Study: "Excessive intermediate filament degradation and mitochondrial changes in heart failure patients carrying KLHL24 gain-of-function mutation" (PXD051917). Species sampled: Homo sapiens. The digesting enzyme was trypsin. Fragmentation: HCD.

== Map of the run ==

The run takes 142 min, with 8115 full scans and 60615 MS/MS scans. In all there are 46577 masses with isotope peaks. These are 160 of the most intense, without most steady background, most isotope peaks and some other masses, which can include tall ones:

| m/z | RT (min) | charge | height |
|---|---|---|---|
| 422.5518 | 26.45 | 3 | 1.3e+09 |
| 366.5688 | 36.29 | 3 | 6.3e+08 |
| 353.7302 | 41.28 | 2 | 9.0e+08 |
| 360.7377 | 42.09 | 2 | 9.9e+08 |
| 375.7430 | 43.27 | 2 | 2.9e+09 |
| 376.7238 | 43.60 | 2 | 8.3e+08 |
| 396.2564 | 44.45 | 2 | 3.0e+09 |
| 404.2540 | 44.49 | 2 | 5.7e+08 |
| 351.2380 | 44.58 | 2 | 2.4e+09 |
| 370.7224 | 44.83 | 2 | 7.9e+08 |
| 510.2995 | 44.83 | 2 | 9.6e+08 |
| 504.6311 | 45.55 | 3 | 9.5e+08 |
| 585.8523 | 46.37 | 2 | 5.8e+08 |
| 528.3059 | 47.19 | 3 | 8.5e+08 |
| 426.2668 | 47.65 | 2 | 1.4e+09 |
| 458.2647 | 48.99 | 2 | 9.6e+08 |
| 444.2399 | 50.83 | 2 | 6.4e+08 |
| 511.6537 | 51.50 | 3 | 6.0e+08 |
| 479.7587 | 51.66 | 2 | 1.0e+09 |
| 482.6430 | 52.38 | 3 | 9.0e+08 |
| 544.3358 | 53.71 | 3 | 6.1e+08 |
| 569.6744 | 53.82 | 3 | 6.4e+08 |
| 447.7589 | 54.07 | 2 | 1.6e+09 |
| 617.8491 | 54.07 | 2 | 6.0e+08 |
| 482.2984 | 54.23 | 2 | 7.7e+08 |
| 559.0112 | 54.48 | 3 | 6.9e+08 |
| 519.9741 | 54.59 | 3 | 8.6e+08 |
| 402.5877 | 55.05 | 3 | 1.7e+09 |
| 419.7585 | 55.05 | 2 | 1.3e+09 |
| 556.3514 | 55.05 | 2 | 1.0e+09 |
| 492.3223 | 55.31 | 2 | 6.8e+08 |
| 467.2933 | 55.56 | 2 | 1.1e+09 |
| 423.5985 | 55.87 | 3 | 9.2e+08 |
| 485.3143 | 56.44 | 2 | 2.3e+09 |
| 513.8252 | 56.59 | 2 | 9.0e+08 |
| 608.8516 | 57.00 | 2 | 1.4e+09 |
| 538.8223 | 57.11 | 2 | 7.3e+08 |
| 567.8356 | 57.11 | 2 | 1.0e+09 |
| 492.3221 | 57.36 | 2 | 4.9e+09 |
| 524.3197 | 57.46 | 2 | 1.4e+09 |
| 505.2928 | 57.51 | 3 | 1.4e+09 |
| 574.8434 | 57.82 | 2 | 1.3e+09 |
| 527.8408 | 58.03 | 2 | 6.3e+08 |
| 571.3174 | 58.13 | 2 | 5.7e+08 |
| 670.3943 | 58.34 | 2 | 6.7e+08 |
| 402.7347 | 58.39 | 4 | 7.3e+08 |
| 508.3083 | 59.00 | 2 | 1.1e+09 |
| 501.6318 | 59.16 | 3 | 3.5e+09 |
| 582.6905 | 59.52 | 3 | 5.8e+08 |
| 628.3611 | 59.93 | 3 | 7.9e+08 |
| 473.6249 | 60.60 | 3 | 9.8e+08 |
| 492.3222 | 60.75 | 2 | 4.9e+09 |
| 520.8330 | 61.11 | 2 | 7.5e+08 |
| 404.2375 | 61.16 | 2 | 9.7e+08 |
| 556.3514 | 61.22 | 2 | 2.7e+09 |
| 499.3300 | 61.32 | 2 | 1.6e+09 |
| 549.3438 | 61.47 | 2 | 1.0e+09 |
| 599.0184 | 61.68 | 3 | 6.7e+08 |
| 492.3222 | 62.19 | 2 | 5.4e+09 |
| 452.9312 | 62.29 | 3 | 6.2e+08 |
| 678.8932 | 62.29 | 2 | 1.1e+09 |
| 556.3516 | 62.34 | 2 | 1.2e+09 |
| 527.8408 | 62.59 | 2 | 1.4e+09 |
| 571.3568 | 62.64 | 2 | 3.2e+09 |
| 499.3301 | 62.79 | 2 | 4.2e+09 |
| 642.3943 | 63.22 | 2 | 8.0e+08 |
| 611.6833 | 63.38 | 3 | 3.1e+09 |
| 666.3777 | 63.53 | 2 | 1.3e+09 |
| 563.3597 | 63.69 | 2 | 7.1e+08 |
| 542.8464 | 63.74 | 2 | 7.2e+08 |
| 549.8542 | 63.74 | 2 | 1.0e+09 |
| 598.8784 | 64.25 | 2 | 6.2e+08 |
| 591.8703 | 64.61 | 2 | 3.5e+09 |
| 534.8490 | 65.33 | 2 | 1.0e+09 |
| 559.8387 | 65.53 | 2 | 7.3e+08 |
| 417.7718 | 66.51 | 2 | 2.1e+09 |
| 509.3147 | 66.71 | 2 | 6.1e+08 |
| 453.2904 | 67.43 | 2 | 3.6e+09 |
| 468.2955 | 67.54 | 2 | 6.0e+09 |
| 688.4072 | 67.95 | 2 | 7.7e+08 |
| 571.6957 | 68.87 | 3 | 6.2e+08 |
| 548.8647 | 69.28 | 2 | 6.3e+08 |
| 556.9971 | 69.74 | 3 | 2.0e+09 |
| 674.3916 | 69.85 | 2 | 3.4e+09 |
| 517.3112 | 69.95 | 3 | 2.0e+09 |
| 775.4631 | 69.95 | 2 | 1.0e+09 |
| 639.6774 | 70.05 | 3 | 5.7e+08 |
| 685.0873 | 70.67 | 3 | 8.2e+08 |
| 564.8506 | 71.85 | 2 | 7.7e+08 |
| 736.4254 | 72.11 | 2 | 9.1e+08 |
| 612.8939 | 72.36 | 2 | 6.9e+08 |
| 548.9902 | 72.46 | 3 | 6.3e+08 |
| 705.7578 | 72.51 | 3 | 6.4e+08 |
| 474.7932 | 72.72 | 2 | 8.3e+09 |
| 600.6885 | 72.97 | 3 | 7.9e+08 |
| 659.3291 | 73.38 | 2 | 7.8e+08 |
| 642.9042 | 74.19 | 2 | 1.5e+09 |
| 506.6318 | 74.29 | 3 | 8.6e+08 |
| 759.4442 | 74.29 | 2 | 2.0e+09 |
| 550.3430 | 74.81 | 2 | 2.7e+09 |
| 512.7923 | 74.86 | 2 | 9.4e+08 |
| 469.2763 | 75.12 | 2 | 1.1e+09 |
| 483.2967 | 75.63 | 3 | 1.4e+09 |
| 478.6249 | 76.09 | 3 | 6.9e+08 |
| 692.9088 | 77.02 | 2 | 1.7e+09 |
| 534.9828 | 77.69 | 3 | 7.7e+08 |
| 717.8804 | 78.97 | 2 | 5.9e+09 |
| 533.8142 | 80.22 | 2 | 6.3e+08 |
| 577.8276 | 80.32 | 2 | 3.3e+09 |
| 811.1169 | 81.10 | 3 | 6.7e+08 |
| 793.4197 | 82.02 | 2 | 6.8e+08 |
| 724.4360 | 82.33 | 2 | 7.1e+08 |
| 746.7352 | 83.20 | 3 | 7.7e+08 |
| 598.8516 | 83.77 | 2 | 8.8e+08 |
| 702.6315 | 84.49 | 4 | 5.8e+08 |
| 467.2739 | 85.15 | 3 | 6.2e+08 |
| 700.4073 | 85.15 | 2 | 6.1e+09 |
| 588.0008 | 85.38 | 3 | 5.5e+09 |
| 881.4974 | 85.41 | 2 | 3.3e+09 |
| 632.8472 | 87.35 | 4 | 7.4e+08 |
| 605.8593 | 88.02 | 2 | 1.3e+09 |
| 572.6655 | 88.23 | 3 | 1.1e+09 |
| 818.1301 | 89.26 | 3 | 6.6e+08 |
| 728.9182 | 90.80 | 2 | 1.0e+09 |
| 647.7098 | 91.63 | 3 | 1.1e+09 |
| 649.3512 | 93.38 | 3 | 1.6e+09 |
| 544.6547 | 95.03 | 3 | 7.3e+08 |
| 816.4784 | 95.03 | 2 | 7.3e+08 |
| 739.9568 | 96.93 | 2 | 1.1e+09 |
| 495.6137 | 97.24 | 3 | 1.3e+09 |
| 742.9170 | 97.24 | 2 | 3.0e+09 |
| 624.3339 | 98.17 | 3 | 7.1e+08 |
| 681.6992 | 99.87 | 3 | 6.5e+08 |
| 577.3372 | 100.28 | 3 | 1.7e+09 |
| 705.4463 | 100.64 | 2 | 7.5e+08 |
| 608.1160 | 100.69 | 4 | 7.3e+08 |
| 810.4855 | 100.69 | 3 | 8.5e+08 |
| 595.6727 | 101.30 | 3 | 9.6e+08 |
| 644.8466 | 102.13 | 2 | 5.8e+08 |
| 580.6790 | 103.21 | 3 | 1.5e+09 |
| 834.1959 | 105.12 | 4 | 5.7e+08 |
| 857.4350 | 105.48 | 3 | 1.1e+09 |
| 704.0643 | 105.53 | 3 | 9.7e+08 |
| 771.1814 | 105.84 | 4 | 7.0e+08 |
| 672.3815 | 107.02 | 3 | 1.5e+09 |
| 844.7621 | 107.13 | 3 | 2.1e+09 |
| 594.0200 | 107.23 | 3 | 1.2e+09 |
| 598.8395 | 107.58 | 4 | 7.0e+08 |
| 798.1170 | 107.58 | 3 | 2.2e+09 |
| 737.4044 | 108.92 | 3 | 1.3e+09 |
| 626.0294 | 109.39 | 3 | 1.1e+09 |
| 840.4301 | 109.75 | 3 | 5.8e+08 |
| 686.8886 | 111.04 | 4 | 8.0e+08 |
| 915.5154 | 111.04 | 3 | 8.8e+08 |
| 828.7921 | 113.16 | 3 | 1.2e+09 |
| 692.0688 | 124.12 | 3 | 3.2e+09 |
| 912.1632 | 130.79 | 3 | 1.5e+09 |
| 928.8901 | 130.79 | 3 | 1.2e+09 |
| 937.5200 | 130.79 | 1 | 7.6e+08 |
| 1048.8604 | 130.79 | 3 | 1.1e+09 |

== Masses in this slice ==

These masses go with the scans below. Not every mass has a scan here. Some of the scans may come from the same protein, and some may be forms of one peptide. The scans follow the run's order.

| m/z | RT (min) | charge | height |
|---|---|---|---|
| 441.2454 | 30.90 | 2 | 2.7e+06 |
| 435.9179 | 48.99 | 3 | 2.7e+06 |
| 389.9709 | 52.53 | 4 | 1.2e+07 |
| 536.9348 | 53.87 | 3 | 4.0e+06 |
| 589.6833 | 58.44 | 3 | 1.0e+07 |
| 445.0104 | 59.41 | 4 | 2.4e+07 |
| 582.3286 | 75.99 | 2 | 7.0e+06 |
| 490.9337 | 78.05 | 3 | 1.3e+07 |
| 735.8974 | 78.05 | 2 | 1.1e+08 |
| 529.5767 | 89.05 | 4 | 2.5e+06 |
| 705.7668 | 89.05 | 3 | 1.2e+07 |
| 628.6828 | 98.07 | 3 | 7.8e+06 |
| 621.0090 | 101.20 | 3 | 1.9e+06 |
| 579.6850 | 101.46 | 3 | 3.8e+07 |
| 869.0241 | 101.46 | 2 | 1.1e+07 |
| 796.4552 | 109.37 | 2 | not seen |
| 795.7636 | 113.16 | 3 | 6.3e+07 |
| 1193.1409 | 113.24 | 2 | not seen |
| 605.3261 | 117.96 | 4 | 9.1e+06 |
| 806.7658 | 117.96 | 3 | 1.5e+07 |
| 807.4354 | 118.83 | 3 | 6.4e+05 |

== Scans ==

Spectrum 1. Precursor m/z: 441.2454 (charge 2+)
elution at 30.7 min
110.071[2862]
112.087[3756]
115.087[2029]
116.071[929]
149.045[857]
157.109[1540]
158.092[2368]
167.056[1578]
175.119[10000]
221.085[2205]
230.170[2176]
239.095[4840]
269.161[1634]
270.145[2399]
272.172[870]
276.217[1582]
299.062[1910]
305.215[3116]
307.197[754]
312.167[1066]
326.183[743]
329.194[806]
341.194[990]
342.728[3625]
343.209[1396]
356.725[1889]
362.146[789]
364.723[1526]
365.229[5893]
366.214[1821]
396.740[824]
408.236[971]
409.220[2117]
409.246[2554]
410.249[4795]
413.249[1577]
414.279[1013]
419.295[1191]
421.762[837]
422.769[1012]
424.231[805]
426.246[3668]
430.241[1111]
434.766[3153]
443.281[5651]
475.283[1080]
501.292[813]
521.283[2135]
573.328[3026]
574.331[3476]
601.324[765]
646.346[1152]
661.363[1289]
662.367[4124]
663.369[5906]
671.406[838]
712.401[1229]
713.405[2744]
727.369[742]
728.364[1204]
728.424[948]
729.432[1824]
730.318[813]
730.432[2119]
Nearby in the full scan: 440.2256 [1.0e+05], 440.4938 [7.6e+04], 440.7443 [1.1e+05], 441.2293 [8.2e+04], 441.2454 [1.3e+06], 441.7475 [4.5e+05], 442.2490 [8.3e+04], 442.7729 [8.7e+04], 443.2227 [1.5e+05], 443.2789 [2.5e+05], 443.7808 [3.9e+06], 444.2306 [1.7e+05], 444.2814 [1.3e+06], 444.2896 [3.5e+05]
Peptide matches: not identified

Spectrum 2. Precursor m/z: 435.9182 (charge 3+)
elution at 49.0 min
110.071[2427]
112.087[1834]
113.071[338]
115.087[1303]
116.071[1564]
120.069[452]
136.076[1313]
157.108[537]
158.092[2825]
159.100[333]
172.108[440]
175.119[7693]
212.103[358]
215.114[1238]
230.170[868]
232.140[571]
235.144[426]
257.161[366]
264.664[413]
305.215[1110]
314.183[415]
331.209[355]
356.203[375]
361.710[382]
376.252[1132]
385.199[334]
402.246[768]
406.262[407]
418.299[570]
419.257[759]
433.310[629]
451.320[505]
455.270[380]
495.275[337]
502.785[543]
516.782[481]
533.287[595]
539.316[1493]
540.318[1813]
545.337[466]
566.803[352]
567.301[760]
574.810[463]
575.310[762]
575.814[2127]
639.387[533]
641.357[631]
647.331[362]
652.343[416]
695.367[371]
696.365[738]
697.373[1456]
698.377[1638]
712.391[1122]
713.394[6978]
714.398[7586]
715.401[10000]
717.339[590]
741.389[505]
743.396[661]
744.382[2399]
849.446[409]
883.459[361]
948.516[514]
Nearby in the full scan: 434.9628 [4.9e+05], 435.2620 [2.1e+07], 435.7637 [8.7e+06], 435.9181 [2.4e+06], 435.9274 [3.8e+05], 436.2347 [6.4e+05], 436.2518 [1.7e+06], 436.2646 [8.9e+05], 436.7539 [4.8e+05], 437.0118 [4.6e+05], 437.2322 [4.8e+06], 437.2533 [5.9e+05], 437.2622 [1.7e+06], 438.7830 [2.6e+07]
Peptide matches: {"[+304.2071]-TRPNMGAVR": "98%"}
Protein: Histone-lysine N-methyltransferase SETDB1 (SETDB1, Q15047)
Ion assignments:
ion	m/z
R-17 immonium	112.087
y1-18	157.108
y1-17	158.092
y1	175.119
y2-17	257.161
tag ion	305.215
y4	402.246
b1	406.262
b7^2	516.782
y5	533.287
b2-17	545.337
y6	647.331
y7	744.382
y8-17	883.459

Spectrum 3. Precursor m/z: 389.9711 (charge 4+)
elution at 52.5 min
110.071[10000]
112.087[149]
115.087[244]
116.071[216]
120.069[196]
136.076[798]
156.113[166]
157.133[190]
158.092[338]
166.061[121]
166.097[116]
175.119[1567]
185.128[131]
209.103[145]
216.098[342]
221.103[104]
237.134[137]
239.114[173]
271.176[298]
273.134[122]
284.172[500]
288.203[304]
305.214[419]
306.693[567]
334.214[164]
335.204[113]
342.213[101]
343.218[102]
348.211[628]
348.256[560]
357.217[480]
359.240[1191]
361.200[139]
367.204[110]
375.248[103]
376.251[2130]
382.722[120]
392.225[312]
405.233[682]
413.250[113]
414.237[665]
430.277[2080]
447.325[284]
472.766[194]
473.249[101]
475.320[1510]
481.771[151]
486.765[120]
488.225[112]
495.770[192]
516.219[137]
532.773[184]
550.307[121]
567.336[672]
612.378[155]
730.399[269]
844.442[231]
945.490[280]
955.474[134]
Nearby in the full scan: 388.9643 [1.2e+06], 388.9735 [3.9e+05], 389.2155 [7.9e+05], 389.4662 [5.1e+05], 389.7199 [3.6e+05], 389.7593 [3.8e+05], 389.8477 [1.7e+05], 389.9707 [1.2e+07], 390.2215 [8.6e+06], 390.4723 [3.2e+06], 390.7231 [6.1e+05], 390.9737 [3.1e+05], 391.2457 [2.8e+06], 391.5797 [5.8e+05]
Peptide matches: {"[+304.2071]-AVHTNYHAALR": "99%"}
Protein: 4'-phosphopantetheine phosphatase (PANK4, Q9NVE7)
Ion assignments:
ion	m/z
H immonium	110.071
R-17 immonium	112.087
Y immonium	136.076
internal AL-28	157.133
y1-17	158.092
y1	175.119
internal AL	185.128
internal HA	209.103
internal TN	216.098
internal HT-18	221.103
internal VH	237.134
internal HT	239.114
y2-17	271.176
y5^2	284.172
y2	288.203
tag ion	305.214
b3^2	306.693
y3-17	342.213
b4-18^2	348.211
a1	348.256
b4^2	357.217
y3	359.240
b1	376.251
b5-18^2	405.233
y4-17	413.250
b5^2	414.237
y4	430.277
a2	447.325
y8^2	473.249
b2	475.320
b6-18^2	486.765
b6^2	495.770
internal HTNY	516.219
y9-18^2	532.773
y5-17	550.307
y5	567.336
b3	612.378
y6	730.399
y7	844.442
y8	945.490

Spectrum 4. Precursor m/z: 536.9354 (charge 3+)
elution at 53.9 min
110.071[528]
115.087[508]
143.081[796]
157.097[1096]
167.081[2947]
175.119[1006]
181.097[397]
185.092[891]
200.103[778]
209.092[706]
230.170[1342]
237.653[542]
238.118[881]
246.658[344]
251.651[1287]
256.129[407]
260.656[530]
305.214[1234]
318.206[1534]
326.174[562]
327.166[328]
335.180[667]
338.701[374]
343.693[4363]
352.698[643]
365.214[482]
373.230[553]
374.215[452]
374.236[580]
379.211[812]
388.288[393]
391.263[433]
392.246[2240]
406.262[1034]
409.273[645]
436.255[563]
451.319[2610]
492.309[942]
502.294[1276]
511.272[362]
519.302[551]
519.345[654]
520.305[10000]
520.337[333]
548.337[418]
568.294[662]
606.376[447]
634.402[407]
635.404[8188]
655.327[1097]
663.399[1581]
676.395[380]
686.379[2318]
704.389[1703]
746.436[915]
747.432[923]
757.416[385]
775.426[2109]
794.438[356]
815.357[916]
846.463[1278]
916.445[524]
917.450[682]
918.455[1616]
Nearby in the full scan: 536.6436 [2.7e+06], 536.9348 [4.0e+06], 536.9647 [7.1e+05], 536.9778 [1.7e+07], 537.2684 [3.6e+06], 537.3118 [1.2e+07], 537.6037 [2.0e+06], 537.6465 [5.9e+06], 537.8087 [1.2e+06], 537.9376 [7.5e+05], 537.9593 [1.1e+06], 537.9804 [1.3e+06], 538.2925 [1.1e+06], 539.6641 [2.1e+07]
Peptide matches: {"[+304.2071]-TLSGMC[+57.0215]SGHQAR": "90%"}
Protein: Protein unc-45 homolog B (UNC45B, Q8IWX7)
Ion assignments:
ion	m/z
H immonium	110.071
y1	175.119
tag ion	305.214
y3	374.215
b1	406.262
y4	511.272
b2	519.345
y5	568.294
b3	606.376
y6	655.327
b4	663.399
b5	794.438
y7	815.357
Likely also present: [+304.2071]-SQPSAAQPSK[+304.2071], charge 3, m/z 536.98; its peaks: y1 451.319, b2 520.305, y3 635.404, b4 704.389, b5 775.426, b6 846.463

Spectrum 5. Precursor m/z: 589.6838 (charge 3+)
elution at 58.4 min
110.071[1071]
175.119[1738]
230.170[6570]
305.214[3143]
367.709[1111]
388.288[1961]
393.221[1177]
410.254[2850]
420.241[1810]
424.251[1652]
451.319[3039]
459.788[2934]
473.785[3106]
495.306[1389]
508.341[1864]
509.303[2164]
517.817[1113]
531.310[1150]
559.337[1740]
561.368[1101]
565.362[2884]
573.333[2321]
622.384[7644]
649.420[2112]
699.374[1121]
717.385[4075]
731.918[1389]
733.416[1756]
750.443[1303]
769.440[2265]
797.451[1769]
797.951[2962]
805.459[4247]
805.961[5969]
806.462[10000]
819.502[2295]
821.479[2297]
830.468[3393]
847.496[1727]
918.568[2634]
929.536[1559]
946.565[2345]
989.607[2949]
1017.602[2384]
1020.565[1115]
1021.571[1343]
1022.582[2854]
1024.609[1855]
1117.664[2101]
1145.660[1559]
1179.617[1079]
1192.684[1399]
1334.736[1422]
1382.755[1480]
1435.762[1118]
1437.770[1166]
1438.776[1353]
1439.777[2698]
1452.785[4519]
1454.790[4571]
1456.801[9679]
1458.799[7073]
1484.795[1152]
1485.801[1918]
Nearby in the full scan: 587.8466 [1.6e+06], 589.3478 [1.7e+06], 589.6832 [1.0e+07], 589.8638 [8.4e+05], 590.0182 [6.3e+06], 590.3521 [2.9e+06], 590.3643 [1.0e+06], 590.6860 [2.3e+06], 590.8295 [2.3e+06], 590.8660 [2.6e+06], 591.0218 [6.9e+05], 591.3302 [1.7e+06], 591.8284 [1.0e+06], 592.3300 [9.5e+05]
Peptide matches: {"[+304.2071]-DRGTIVAQGGGK[+304.2071]": "99%"}
Protein: Protein unc-45 homolog B (UNC45B, Q8IWX7)
Ion assignments:
ion	m/z
tag ion	305.214
b4^2	367.709
b1	420.241
b5^2	424.251
y1	451.319
b6^2	473.785
y2	508.341
b7^2	509.303
y3	565.362
b8^2	573.333
y4	622.384
b4-17	717.385
y5-17	733.416
y5	750.443
a5	819.502
y6	821.479
b5-17	830.468
b5	847.496
a6	918.568
b6-17	929.536
b6	946.565
a7	989.607
b7	1017.602
a8	1117.664
b8	1145.660

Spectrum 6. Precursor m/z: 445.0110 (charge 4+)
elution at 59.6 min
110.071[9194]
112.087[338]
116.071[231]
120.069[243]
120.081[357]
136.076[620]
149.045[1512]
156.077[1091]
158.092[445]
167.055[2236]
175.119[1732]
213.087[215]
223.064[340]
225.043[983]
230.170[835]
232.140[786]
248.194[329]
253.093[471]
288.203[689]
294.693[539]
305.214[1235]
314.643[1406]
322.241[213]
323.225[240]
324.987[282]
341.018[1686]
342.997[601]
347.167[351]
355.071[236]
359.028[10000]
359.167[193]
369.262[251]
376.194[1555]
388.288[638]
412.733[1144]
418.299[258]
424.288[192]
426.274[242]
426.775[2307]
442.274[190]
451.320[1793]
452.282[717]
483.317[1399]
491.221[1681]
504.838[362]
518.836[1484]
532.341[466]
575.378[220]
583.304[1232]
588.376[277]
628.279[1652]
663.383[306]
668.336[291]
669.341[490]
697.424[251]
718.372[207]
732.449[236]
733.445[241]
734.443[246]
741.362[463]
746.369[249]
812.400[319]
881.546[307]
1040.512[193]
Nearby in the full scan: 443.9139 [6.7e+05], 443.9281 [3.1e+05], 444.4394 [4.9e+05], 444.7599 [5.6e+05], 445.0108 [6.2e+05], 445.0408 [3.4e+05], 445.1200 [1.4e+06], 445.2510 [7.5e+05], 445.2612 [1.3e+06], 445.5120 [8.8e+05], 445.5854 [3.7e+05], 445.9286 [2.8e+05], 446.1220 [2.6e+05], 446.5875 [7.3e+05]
Peptide matches: {"[+304.2071]-K[+304.2071]DLAIHDNSR": "99%"}
Protein: Protein unc-45 homolog B (UNC45B, Q8IWX7)
Ion assignments:
ion	m/z
H immonium	110.071
R-17 immonium	112.087
y1-17	158.092
y1	175.119
tag ion	305.214
y5^2	314.643
y3-17	359.167
b1^2	369.262
y3	376.194
b2^2	426.775
b3^2	483.317
y4	491.221
b4^2	518.836
b5^2	575.378
y5	628.279
y6	741.362
y7	812.400
y9	1040.512

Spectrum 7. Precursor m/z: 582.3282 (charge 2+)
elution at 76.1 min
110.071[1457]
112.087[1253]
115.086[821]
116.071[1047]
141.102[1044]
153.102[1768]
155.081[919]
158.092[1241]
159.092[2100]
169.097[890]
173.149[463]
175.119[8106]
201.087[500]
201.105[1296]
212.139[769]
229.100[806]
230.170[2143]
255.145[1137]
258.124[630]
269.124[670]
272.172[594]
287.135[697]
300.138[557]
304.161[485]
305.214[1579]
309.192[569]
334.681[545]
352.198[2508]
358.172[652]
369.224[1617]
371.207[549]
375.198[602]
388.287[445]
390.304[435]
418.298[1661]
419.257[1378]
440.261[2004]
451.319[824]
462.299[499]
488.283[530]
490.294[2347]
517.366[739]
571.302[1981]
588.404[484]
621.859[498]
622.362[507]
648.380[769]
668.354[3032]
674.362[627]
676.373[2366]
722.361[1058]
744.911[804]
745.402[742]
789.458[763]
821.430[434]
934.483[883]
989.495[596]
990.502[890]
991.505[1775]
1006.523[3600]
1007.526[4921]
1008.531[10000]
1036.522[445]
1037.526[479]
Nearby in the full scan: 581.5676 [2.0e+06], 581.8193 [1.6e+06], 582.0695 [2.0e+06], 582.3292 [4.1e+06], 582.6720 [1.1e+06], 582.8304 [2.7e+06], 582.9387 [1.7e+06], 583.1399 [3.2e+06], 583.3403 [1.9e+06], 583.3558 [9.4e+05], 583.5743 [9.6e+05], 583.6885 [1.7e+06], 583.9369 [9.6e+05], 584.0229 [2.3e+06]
Peptide matches: {"[+304.2071]-NAWLAER": "99%"}
Protein: 4'-phosphopantetheine phosphatase (PANK4, Q9NVE7)
Ion assignments:
ion	m/z
R-17 immonium	112.087
y1-17	158.092
W immonium	159.092
y1	175.119
y2-17	287.135
y2	304.161
tag ion	305.214
y3-17	358.172
internal AWL	371.207
y3	375.198
b1	419.257
a2	462.299
y4	488.283
b2	490.294
a3	648.380
y5	674.362
b3	676.373
y6	745.402
b4	789.458
Likely also present: [+304.2071]-IVAERPGTNSTGPAPMAPPR, charge 4, m/z 581.57; its peaks: y2 272.172, y3 369.224, y4 440.261, b2 517.366, y5 571.302, b3 588.404, y6 668.354

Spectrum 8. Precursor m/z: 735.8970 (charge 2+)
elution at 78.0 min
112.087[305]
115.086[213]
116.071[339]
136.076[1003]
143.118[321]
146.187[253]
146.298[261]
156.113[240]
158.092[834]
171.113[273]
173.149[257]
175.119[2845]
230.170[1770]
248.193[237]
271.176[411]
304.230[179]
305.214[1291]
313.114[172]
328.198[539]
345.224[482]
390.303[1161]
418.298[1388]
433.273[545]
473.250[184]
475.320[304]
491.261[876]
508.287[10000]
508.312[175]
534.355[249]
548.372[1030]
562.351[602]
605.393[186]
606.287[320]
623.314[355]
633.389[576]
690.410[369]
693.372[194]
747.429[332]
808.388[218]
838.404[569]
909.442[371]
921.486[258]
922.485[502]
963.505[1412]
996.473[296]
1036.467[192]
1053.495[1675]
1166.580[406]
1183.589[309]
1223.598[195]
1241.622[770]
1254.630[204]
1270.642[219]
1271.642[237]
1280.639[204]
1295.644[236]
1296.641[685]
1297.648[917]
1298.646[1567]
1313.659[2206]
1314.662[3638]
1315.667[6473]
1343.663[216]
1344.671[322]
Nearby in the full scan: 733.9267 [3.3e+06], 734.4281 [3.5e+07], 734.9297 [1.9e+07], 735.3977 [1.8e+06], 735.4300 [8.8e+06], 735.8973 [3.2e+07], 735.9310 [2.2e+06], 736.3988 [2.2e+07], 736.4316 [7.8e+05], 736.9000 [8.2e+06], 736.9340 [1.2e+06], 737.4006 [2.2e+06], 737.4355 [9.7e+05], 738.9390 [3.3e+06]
Peptide matches: {"[+304.2071]-LGSAGGTDYGLR": "99%"}
Protein: Protein unc-45 homolog B (UNC45B, Q8IWX7)
Ion assignments:
ion	m/z
R-17 immonium	112.087
Y immonium	136.076
internal GL-28	143.118
y1-17	158.092
internal GL	171.113
y1	175.119
y2-17	271.176
tag ion	305.214
y3-17	328.198
y3	345.224
a1	390.303
b1	418.298
b2	475.320
y4-17	491.261
y4	508.287
a3	534.355
b3	562.351
a4	605.393
y5-17	606.287
y5	623.314
b4	633.389
b5	690.410
b6	747.429
y8	838.404
y9	909.442
b8	963.505
y10	996.473
y11-17	1036.467
y11	1053.495
b10	1183.589

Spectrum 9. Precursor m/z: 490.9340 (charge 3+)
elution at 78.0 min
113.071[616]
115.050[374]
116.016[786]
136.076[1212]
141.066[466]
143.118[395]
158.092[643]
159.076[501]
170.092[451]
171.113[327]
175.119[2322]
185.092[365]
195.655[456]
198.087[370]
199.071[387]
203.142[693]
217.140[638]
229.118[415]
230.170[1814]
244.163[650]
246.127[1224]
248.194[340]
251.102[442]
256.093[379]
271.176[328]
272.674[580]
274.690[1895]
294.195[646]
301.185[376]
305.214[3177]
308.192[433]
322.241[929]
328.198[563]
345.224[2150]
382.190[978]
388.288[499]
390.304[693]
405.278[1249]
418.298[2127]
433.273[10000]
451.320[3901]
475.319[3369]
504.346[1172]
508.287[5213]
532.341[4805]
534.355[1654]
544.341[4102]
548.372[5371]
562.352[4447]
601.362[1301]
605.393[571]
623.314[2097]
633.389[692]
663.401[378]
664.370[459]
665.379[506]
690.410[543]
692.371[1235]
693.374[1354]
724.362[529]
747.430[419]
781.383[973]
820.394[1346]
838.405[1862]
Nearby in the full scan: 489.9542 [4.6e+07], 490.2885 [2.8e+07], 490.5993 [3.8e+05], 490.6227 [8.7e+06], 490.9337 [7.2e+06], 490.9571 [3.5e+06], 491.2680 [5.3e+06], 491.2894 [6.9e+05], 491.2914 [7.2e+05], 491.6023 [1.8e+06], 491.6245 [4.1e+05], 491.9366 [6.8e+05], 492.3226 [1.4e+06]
The same neutral mass as scan 8, at another charge and at about the same time. The peaks in common include scan 8's b4, b5, b6, y1, y3, y4, y5 and y8.
Peptide matches: {"[+304.2071]-LGSAGGTDYGLR": "99%"}
Protein: Protein unc-45 homolog B (UNC45B, Q8IWX7)
Ion assignments:
ion	m/z
internal GG	115.050
Y immonium	136.076
internal SA-18	141.066
internal GL-28	143.118
y1-17	158.092
internal SA	159.076
internal GL	171.113
y1	175.119
y2-17	271.176
tag ion	305.214
y3-17	328.198
y3	345.224
y7-18^2	382.190
a1	390.304
b1	418.298
b2	475.319
y4	508.287
a3	534.355
b3-18	544.341
b3	562.352
a4	605.393
y5	623.314
b4	633.389
b5	690.410
y6	724.362
b6	747.430
y7	781.383
y8-18	820.394
y8	838.405

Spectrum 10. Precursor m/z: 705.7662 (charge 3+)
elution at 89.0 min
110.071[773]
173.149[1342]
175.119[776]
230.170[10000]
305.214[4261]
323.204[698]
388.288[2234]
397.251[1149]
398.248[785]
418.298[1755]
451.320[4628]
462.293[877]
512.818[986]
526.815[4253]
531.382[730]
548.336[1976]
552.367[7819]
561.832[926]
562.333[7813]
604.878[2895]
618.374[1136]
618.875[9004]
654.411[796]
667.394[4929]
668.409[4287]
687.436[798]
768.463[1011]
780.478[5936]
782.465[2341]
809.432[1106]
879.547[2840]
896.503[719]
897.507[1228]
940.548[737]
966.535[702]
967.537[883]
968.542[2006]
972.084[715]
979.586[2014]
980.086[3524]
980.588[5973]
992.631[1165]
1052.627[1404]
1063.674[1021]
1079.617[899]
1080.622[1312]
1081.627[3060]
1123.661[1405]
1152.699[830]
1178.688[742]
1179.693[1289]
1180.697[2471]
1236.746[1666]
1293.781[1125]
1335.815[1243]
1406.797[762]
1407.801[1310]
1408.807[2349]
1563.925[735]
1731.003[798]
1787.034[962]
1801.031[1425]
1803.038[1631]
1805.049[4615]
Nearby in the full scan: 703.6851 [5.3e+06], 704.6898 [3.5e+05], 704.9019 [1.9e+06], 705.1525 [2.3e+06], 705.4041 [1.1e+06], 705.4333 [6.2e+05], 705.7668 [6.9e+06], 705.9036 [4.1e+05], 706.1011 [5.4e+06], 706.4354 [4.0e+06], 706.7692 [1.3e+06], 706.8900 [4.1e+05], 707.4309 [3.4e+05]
Peptide matches: {"[+304.2071]-GK[+304.2071]EEALVLDTK[+304.2071]": "99%"}
Protein: Protein unc-45 homolog B (UNC45B, Q8IWX7)
Ion assignments:
ion	m/z
tag ion	305.214
y1	451.320
b3^2	462.293
b4^2	526.815
y2	552.367
b5^2	562.333
b6^2	618.875
y3	667.394
b7^2	668.409
y4	780.478
b9^2	782.465
y5	879.547
y6	992.631
b4	1052.627
y7	1063.674
b5	1123.661
b6	1236.746
b7	1335.815
b9	1563.925

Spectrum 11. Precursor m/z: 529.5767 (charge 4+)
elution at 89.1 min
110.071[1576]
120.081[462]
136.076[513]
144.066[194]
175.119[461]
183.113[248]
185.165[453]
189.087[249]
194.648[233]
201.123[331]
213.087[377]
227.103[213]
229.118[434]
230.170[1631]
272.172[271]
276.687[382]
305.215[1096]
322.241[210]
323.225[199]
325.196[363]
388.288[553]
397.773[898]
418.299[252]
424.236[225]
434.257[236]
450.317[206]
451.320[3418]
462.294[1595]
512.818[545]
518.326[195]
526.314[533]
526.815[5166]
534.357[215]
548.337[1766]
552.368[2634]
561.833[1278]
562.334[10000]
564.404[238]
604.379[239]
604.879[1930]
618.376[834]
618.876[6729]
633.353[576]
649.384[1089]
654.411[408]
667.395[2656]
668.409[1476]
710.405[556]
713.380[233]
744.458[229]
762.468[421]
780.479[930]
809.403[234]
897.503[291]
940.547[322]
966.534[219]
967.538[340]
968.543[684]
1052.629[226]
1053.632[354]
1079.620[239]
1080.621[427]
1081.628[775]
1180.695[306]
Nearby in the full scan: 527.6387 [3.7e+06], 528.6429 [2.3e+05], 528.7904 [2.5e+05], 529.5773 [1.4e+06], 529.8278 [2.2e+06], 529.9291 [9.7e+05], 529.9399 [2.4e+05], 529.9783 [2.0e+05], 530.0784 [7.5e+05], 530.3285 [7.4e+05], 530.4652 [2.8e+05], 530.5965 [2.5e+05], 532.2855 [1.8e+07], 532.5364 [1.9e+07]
Same neutral mass as scan 10, in a different charge state and at about the same time. Recurring here: scan 10's b4^2, b5^2, b6^2, b7^2, y1, y2, y3 and y4.
Peptide matches: {"[+304.2071]-GK[+304.2071]EEALVLDTK[+304.2071]": "99%"}
Protein: Protein unc-45 homolog B (UNC45B, Q8IWX7)
Ion assignments:
ion	m/z
internal LD-28	201.123
internal LD	229.118
y2^2	276.687
tag ion	305.215
y3-18^2	325.196
b2^2	397.773
y1	451.320
b3^2	462.294
b4^2	526.815
y2-18	534.357
y2	552.368
b5^2	562.334
b6^2	618.876
y3-18	649.384
y3	667.395
b7^2	668.409
y4-18	762.468
y4	780.479
b4	1052.629

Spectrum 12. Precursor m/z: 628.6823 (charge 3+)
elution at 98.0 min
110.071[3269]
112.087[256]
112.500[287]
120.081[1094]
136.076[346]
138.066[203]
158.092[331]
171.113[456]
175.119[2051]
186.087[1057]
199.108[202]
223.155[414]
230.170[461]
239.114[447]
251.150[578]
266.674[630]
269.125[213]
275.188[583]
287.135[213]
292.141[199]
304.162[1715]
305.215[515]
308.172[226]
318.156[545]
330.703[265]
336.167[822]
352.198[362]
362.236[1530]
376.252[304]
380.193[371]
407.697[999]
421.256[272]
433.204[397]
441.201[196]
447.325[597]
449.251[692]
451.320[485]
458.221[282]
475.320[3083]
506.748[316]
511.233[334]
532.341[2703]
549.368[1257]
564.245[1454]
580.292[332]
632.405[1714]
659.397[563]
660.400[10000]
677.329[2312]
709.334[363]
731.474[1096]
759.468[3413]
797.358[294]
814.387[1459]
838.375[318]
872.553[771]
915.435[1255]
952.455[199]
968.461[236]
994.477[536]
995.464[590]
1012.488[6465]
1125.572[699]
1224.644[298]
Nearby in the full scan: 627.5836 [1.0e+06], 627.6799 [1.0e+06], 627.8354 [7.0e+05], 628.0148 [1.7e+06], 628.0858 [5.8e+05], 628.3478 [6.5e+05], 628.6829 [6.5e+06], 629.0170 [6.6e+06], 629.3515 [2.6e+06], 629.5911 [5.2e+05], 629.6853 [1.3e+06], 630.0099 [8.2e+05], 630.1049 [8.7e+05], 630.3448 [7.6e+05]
Peptide matches: {"[+304.2071]-GIGQVLPTHLMEER": "99%"}
Protein: Focal adhesion kinase 1 (PTK2, Q05397)
Ion assignments:
ion	m/z
H immonium	110.071
R-17 immonium	112.087
y1-17	158.092
internal IG	171.113
y1	175.119
internal GQ	186.087
internal PT	199.108
internal HL-28	223.155
internal TH	239.114
internal HL	251.150
y2-17	287.135
y2	304.162
tag ion	305.215
internal PTH-18	318.156
internal PTH	336.167
internal THL	352.198
b1	362.236
y6^2	407.697
y3	433.204
a2	447.325
internal LPTH	449.251
y7^2	458.221
b2	475.320
y8^2	506.748
internal HLME	511.233
b3	532.341
y4	564.245
internal PTHLM	580.292
a4	632.405
b4	660.400
y5	677.329
internal PTHLME	709.334
a5	731.474
b5	759.468
y6-17	797.358
y6	814.387
b6	872.553
y7	915.435
y8-18	994.477
y8-17	995.464
y8	1012.488
y9	1125.572
y10	1224.644

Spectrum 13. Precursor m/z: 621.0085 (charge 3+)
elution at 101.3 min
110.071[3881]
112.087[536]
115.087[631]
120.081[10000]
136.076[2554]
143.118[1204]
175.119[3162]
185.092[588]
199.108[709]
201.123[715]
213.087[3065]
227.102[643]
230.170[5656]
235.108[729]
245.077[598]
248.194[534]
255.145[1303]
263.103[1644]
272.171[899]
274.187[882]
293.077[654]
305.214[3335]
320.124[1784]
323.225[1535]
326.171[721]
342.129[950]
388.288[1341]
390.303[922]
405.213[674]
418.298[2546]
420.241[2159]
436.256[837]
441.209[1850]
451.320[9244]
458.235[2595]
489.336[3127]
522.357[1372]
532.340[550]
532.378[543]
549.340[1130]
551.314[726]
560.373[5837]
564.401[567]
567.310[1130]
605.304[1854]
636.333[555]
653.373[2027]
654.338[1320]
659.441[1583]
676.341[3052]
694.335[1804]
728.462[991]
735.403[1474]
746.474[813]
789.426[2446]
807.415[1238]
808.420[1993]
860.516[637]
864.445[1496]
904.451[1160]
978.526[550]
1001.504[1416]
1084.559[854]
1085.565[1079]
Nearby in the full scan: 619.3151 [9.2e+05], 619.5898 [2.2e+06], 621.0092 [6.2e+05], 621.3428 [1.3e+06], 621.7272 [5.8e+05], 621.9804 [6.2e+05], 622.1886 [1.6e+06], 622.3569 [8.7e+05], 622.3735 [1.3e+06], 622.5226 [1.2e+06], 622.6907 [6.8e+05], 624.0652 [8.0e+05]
Peptide matches: {"[+304.2071]-IAAVSNPDIAFPGER": "99%"}
Protein: Protein unc-45 homolog B (UNC45B, Q8IWX7)
Ion assignments:
ion	m/z
R-17 immonium	112.087
F immonium	120.081
y1	175.119
tag ion	305.214
internal PDI	326.171
a1	390.303
b1	418.298
y4-17	441.209
y4	458.235
b2	489.336
a3	532.378
b3	560.373
y5	605.304
b4	659.441
y6	676.341
b5-18	728.462
b5	746.474
y7	789.426
b6	860.516
y8	904.451
y9	1001.504

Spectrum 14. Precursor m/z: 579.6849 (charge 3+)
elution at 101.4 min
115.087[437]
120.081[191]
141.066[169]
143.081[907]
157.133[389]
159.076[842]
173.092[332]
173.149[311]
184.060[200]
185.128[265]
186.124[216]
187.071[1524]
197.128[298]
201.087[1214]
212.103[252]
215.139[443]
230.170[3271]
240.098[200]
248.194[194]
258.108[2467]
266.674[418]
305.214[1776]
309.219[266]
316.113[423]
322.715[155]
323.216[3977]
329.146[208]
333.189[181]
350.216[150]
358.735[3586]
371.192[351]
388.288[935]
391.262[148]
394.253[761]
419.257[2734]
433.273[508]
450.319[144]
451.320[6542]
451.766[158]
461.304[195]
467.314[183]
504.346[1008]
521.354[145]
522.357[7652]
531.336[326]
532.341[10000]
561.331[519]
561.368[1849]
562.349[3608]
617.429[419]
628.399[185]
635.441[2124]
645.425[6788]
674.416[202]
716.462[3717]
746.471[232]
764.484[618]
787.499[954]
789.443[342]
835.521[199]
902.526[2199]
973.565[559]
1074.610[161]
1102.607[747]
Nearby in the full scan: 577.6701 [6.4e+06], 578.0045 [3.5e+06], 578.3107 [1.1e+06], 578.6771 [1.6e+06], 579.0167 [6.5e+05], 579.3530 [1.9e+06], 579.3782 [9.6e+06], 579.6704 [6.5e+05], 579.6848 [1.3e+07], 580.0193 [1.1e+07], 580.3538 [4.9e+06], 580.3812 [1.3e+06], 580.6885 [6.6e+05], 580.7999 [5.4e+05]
Peptide matches: {"[+304.2071]-NLLAADAELAK[+304.2071]": "99%"}
Protein: Protein unc-45 homolog B (UNC45B, Q8IWX7)
Ion assignments:
ion	m/z
internal AA-28	115.087
internal AA	143.081
internal LA-28	157.133
internal AD-28	159.076
internal AE-28	173.092
internal LA	185.128
internal AD	187.071
internal AE	201.087
internal AAD	258.108
tag ion	305.214
internal DAE	316.113
internal AADA	329.146
internal LAAD	371.192
a1	391.262
b1	419.257
y1	451.320
a2	504.346
y2	522.357
b2	532.341
a3	617.429
b3-17	628.399
y3	635.441
b3	645.425
b4	716.462
y4-18	746.471
y4	764.484
b5	787.499
y5	835.521
b6	902.526
b7	973.565
y8-18	1074.610
b8	1102.607

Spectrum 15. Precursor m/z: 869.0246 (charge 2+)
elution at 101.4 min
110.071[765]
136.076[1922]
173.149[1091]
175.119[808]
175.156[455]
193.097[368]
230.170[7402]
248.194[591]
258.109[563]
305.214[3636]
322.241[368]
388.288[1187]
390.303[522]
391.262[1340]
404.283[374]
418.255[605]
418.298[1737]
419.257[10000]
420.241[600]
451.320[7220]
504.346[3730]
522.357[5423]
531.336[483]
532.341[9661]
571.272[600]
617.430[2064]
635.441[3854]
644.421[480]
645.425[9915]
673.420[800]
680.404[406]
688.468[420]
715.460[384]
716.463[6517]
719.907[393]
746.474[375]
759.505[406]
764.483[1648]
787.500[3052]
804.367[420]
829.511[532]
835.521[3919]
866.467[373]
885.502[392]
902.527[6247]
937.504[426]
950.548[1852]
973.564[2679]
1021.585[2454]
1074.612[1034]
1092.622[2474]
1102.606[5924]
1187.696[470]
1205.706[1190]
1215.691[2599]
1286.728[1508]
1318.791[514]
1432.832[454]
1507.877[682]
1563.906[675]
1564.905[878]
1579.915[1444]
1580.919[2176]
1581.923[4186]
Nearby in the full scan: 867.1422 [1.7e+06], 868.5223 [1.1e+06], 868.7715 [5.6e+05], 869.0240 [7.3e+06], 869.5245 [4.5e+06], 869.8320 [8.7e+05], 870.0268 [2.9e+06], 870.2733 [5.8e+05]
The same neutral mass as scan 14, at another charge and at about the same time. Shared peaks include that scan's b6, b7, b8, y1, y2, y3, y4 and y5.
Peptide matches: {"[+304.2071]-NLLAADAELAK[+304.2071]": "99%"}
Protein: Protein unc-45 homolog B (UNC45B, Q8IWX7)
Ion assignments:
ion	m/z
internal AAD	258.109
tag ion	305.214
a1	391.262
b1	419.257
y1	451.320
a2	504.346
y2	522.357
b2	532.341
a3	617.430
y3	635.441
b3	645.425
a4	688.468
b4	716.463
y4-18	746.474
a5	759.505
y4	764.483
b5	787.500
y5	835.521
b6-17	885.502
b6	902.527
y6	950.548
b7	973.564
y7	1021.585
y8-18	1074.612
y8	1092.622
b8	1102.606
y9-18	1187.696
y9	1205.706
b9	1215.691
b10	1286.728
y10	1318.791

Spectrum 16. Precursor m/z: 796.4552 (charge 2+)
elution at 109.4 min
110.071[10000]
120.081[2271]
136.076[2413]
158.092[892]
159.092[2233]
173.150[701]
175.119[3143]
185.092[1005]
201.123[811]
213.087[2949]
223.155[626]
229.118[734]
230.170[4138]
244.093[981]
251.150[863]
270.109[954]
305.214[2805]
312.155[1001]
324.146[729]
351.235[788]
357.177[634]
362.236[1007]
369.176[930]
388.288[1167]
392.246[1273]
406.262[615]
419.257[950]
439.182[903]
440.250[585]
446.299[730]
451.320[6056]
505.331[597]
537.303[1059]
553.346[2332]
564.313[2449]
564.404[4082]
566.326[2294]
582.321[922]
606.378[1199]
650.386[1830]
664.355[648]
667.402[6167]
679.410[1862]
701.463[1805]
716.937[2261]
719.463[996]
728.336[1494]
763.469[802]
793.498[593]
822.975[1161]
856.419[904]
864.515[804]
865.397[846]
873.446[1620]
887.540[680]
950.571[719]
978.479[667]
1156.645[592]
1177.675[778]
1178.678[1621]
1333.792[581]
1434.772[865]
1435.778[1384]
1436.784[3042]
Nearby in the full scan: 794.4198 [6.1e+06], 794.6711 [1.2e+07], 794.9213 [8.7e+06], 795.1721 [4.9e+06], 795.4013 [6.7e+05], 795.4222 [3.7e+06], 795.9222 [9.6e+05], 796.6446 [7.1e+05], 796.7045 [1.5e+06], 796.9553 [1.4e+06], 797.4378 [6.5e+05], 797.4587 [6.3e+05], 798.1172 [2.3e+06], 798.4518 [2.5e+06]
Peptide matches: {"[+304.2071]-SITLPPDEIFR": "99%"}
Protein: 4'-phosphopantetheine phosphatase (PANK4, Q9NVE7)
Ion assignments:
ion	m/z
F immonium	120.081
y1-17	158.092
y1	175.119
tag ion	305.214
b1	392.246
b2	505.331
y4	564.313
b3	606.378
b4	719.463
y7-17	856.419
y7	873.446

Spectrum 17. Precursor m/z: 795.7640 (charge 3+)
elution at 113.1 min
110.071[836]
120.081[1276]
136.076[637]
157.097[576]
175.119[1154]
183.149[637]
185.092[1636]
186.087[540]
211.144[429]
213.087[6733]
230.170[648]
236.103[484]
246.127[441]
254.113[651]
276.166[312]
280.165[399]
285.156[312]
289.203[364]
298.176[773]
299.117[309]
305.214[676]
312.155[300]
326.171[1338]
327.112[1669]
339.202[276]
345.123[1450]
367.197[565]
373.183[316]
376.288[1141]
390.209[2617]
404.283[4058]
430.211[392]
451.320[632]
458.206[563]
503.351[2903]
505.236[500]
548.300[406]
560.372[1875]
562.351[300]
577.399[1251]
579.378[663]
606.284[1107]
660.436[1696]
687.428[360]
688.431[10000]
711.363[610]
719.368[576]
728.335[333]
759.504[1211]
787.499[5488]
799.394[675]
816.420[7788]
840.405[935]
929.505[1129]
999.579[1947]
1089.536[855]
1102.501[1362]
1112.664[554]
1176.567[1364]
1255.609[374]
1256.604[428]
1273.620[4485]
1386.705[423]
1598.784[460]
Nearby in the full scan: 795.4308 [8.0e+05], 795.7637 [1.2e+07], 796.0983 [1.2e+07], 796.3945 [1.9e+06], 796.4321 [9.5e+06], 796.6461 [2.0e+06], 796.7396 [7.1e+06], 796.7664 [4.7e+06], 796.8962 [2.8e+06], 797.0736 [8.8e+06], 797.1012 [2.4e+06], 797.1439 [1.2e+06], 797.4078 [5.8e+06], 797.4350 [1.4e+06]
Peptide matches: {"[+304.2071]-VVGQVPDLPSC[+57.0215]LPLTDNTR": "99%"}
Protein: Protein unc-45 homolog B (UNC45B, Q8IWX7)
Ion assignments:
ion	m/z
internal VG	157.097
y1	175.119
internal LP-28	183.149
internal PS	185.092
internal GQ	186.087
internal LP	211.144
internal PD	213.087
y2	276.166
internal LPS-18	280.165
internal VGQ	285.156
internal LPS	298.176
tag ion	305.214
internal VPD	312.155
internal PDL	326.171
internal PSC[+57.0215]-18	327.112
internal PSC[+57.0215]	345.123
y3-17	373.183
a1	376.288
y3	390.209
b1	404.283
internal LPSC[+57.0215]	458.206
b2	503.351
y4	505.236
b3	560.372
y5	606.284
a4	660.436
b4	688.431
y6	719.368
a5	759.504
b5	787.499
y7-17	799.394
y7	816.420
y8	929.505
b7	999.579
y9	1089.536
b8	1112.664
y10	1176.567
y11-18	1255.609
y11-17	1256.604
y11	1273.620
y12	1386.705
y14	1598.784
Likely also present: [+304.2071]-DAGYEFDIC[+57.0215]FTSVQK[+304.2071], charge 3, m/z 796.74; its peaks: y1 451.320, b3 548.300, y2 579.378, b4 711.363, b5 840.405, b7 1102.501

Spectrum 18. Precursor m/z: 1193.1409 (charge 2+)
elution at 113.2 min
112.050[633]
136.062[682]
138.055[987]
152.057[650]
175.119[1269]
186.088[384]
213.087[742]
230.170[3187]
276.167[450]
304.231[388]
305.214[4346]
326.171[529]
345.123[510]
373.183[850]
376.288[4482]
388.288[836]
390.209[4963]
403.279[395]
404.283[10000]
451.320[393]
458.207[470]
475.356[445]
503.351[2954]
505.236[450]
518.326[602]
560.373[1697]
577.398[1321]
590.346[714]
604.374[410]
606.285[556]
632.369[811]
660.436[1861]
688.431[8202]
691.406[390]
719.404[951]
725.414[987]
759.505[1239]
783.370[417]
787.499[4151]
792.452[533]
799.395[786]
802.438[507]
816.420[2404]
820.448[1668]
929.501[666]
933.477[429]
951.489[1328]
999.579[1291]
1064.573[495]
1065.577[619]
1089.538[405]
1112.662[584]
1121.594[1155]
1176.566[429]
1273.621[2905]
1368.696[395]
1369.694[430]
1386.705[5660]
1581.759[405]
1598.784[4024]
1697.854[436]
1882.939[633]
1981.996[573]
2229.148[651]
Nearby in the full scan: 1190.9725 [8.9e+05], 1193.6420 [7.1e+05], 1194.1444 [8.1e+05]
Same neutral mass as scan 17, in a different charge state and at about the same time. Recurring here: scan 17's y5, y7, y8, y9, y10, y11, y12 and y14.
Peptide matches: {"[+304.2071]-VVGQVPDLPSC[+57.0215]LPLTDNTR": "99%"}
Protein: Protein unc-45 homolog B (UNC45B, Q8IWX7)
Ion assignments:
ion	m/z
y1	175.119
internal GQ	186.088
internal PD	213.087
y2	276.167
tag ion	305.214
internal PDL	326.171
internal PSC[+57.0215]	345.123
y3-17	373.183
a1	376.288
y3	390.209
b1	404.283
internal LPSC[+57.0215]	458.207
a2	475.356
b2	503.351
y4	505.236
b3	560.373
y5	606.285
a4	660.436
b4	688.431
a5	759.505
b5	787.499
y7-17	799.395
y7	816.420
y8	929.501
b7	999.579
y9	1089.538
b8	1112.662
y10	1176.566
y11	1273.621
y12-18	1368.696
y12-18 iso1	1369.694
y12	1386.705
y14-17	1581.759
y14	1598.784
y15	1697.854
y17	1882.939
y18	1981.996

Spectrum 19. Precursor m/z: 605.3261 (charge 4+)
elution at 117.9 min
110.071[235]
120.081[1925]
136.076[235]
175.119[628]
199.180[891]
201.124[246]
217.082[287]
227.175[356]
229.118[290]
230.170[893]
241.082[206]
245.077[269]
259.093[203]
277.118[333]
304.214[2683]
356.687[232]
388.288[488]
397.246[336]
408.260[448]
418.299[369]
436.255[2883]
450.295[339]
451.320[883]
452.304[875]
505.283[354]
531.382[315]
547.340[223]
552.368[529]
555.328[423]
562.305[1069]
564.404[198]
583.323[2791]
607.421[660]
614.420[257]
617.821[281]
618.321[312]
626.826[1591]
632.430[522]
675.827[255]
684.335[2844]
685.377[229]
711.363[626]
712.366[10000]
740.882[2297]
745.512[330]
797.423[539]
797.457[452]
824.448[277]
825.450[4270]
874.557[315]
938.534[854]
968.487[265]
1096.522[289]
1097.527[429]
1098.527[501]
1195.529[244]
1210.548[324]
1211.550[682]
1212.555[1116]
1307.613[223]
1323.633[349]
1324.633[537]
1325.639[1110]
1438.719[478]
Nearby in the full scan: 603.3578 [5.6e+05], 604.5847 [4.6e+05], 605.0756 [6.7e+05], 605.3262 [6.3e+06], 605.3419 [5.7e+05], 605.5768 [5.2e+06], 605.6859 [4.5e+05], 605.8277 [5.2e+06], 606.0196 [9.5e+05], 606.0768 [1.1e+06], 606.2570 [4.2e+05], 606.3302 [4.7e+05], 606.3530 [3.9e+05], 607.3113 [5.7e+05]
Peptide matches: {"[+304.2071]-MFEILLDENSEADK[+304.2071]R": "99%"}
Protein: Protein unc-45 homolog B (UNC45B, Q8IWX7)
Ion assignments:
ion	m/z
F immonium	120.081
y1	175.119
internal IL-28	199.180
internal LD-28	201.124
internal SE	217.082
internal IL	227.175
internal LD	229.118
internal DE	245.077
internal FE	277.118
y2^2	304.214
y4^2	397.246
a1	408.260
b1	436.255
y6^2	505.283
a2	555.328
y7^2	562.305
b2	583.323
y2	607.421
y8-18^2	617.821
y8-18^2 iso1	618.321
y8^2	626.826
y9-17^2	675.827
y9^2	684.335
b3	712.366
y10^2	740.882
y11^2	797.423
a4	797.457
b4	825.450
b5	938.534

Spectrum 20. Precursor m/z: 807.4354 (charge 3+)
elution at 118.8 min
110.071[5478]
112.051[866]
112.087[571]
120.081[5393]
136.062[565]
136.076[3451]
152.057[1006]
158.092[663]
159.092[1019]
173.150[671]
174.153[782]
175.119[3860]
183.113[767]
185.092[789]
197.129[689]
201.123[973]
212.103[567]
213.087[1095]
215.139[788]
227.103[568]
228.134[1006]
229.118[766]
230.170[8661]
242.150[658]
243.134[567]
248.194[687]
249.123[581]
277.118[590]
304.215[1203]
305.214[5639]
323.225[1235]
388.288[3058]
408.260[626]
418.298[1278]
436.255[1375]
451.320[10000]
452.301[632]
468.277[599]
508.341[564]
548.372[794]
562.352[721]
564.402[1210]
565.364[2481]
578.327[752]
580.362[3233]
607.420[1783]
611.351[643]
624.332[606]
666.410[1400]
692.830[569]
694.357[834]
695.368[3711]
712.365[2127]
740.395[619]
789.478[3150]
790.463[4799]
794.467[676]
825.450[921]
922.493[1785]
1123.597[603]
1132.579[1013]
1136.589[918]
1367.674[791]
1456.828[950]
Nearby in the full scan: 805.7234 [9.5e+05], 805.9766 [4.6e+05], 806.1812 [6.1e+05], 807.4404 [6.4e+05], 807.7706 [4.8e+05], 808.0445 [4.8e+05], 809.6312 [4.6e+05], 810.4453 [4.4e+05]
Peptide matches: {"[+304.2071]-MFEILLDENSEADK[+304.2071]R isolated at M+2": "99%"}
Protein: Protein unc-45 homolog B (UNC45B, Q8IWX7)
Ion assignments:
ion	m/z
R-17 immonium	112.087
F immonium	120.081
y1-17	158.092
y1	175.119
y2^2	304.215
tag ion	305.214
a1	408.260
b1	436.255
y2	607.420
b3-18	694.357
b3	712.365
b4	825.450
y7	1123.597
y9	1367.674

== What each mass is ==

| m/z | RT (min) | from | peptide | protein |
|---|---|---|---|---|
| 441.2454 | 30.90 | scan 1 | unknown | - |
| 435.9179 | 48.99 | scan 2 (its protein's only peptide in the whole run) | [+304.2071]-TRPNMGAVR | SETDB1 (rests on one peptide) |
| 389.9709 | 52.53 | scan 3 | [+304.2071]-AVHTNYHAALR | PANK4 |
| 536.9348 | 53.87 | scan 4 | [+304.2071]-TLSGMC[+57.0215]SGHQAR | UNC45B |
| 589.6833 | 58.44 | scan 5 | [+304.2071]-DRGTIVAQGGGK[+304.2071] | UNC45B |
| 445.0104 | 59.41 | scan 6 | [+304.2071]-K[+304.2071]DLAIHDNSR | UNC45B |
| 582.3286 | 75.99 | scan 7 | [+304.2071]-NAWLAER | PANK4 |
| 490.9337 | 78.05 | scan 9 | [+304.2071]-LGSAGGTDYGLR | UNC45B |
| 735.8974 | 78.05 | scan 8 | [+304.2071]-LGSAGGTDYGLR | UNC45B |
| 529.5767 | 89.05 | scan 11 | [+304.2071]-GK[+304.2071]EEALVLDTK[+304.2071] | UNC45B |
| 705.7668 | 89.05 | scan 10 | [+304.2071]-GK[+304.2071]EEALVLDTK[+304.2071] | UNC45B |
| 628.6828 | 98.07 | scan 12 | [+304.2071]-GIGQVLPTHLMEER | PTK2 |
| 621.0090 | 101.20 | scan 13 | [+304.2071]-IAAVSNPDIAFPGER | UNC45B |
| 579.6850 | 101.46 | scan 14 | [+304.2071]-NLLAADAELAK[+304.2071] | UNC45B |
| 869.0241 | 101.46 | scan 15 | [+304.2071]-NLLAADAELAK[+304.2071] | UNC45B |
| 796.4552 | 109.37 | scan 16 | [+304.2071]-SITLPPDEIFR | PANK4 |
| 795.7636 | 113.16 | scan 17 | [+304.2071]-VVGQVPDLPSC[+57.0215]LPLTDNTR | UNC45B |
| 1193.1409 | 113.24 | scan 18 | [+304.2071]-VVGQVPDLPSC[+57.0215]LPLTDNTR | UNC45B |
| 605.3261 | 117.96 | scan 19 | [+304.2071]-MFEILLDENSEADK[+304.2071]R | UNC45B |
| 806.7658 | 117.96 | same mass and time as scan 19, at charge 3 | [+304.2071]-MFEILLDENSEADK[+304.2071]R | UNC45B |
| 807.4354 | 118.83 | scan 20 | [+304.2071]-MFEILLDENSEADK[+304.2071]R isolated at M+2 | UNC45B |

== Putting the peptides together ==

- Scans 3, 7 and 16: 3 peptides of 4'-phosphopantetheine phosphatase (PANK4, Q9NVE7). These scans cover residues 19-29, 729-739 and 750-756 of its 773 residues.
- Scans 4, 5, 6, 8, 9, 10, 11, 13, 14, 15, 17, 18, 19 and 20: 9 peptides of Protein unc-45 homolog B (UNC45B, Q8IWX7). These scans cover residues 141-155, 202-213, 262-272, 310-319, 334-352, 489-500, 666-677, 701-715 and 874-884 of its 931 residues.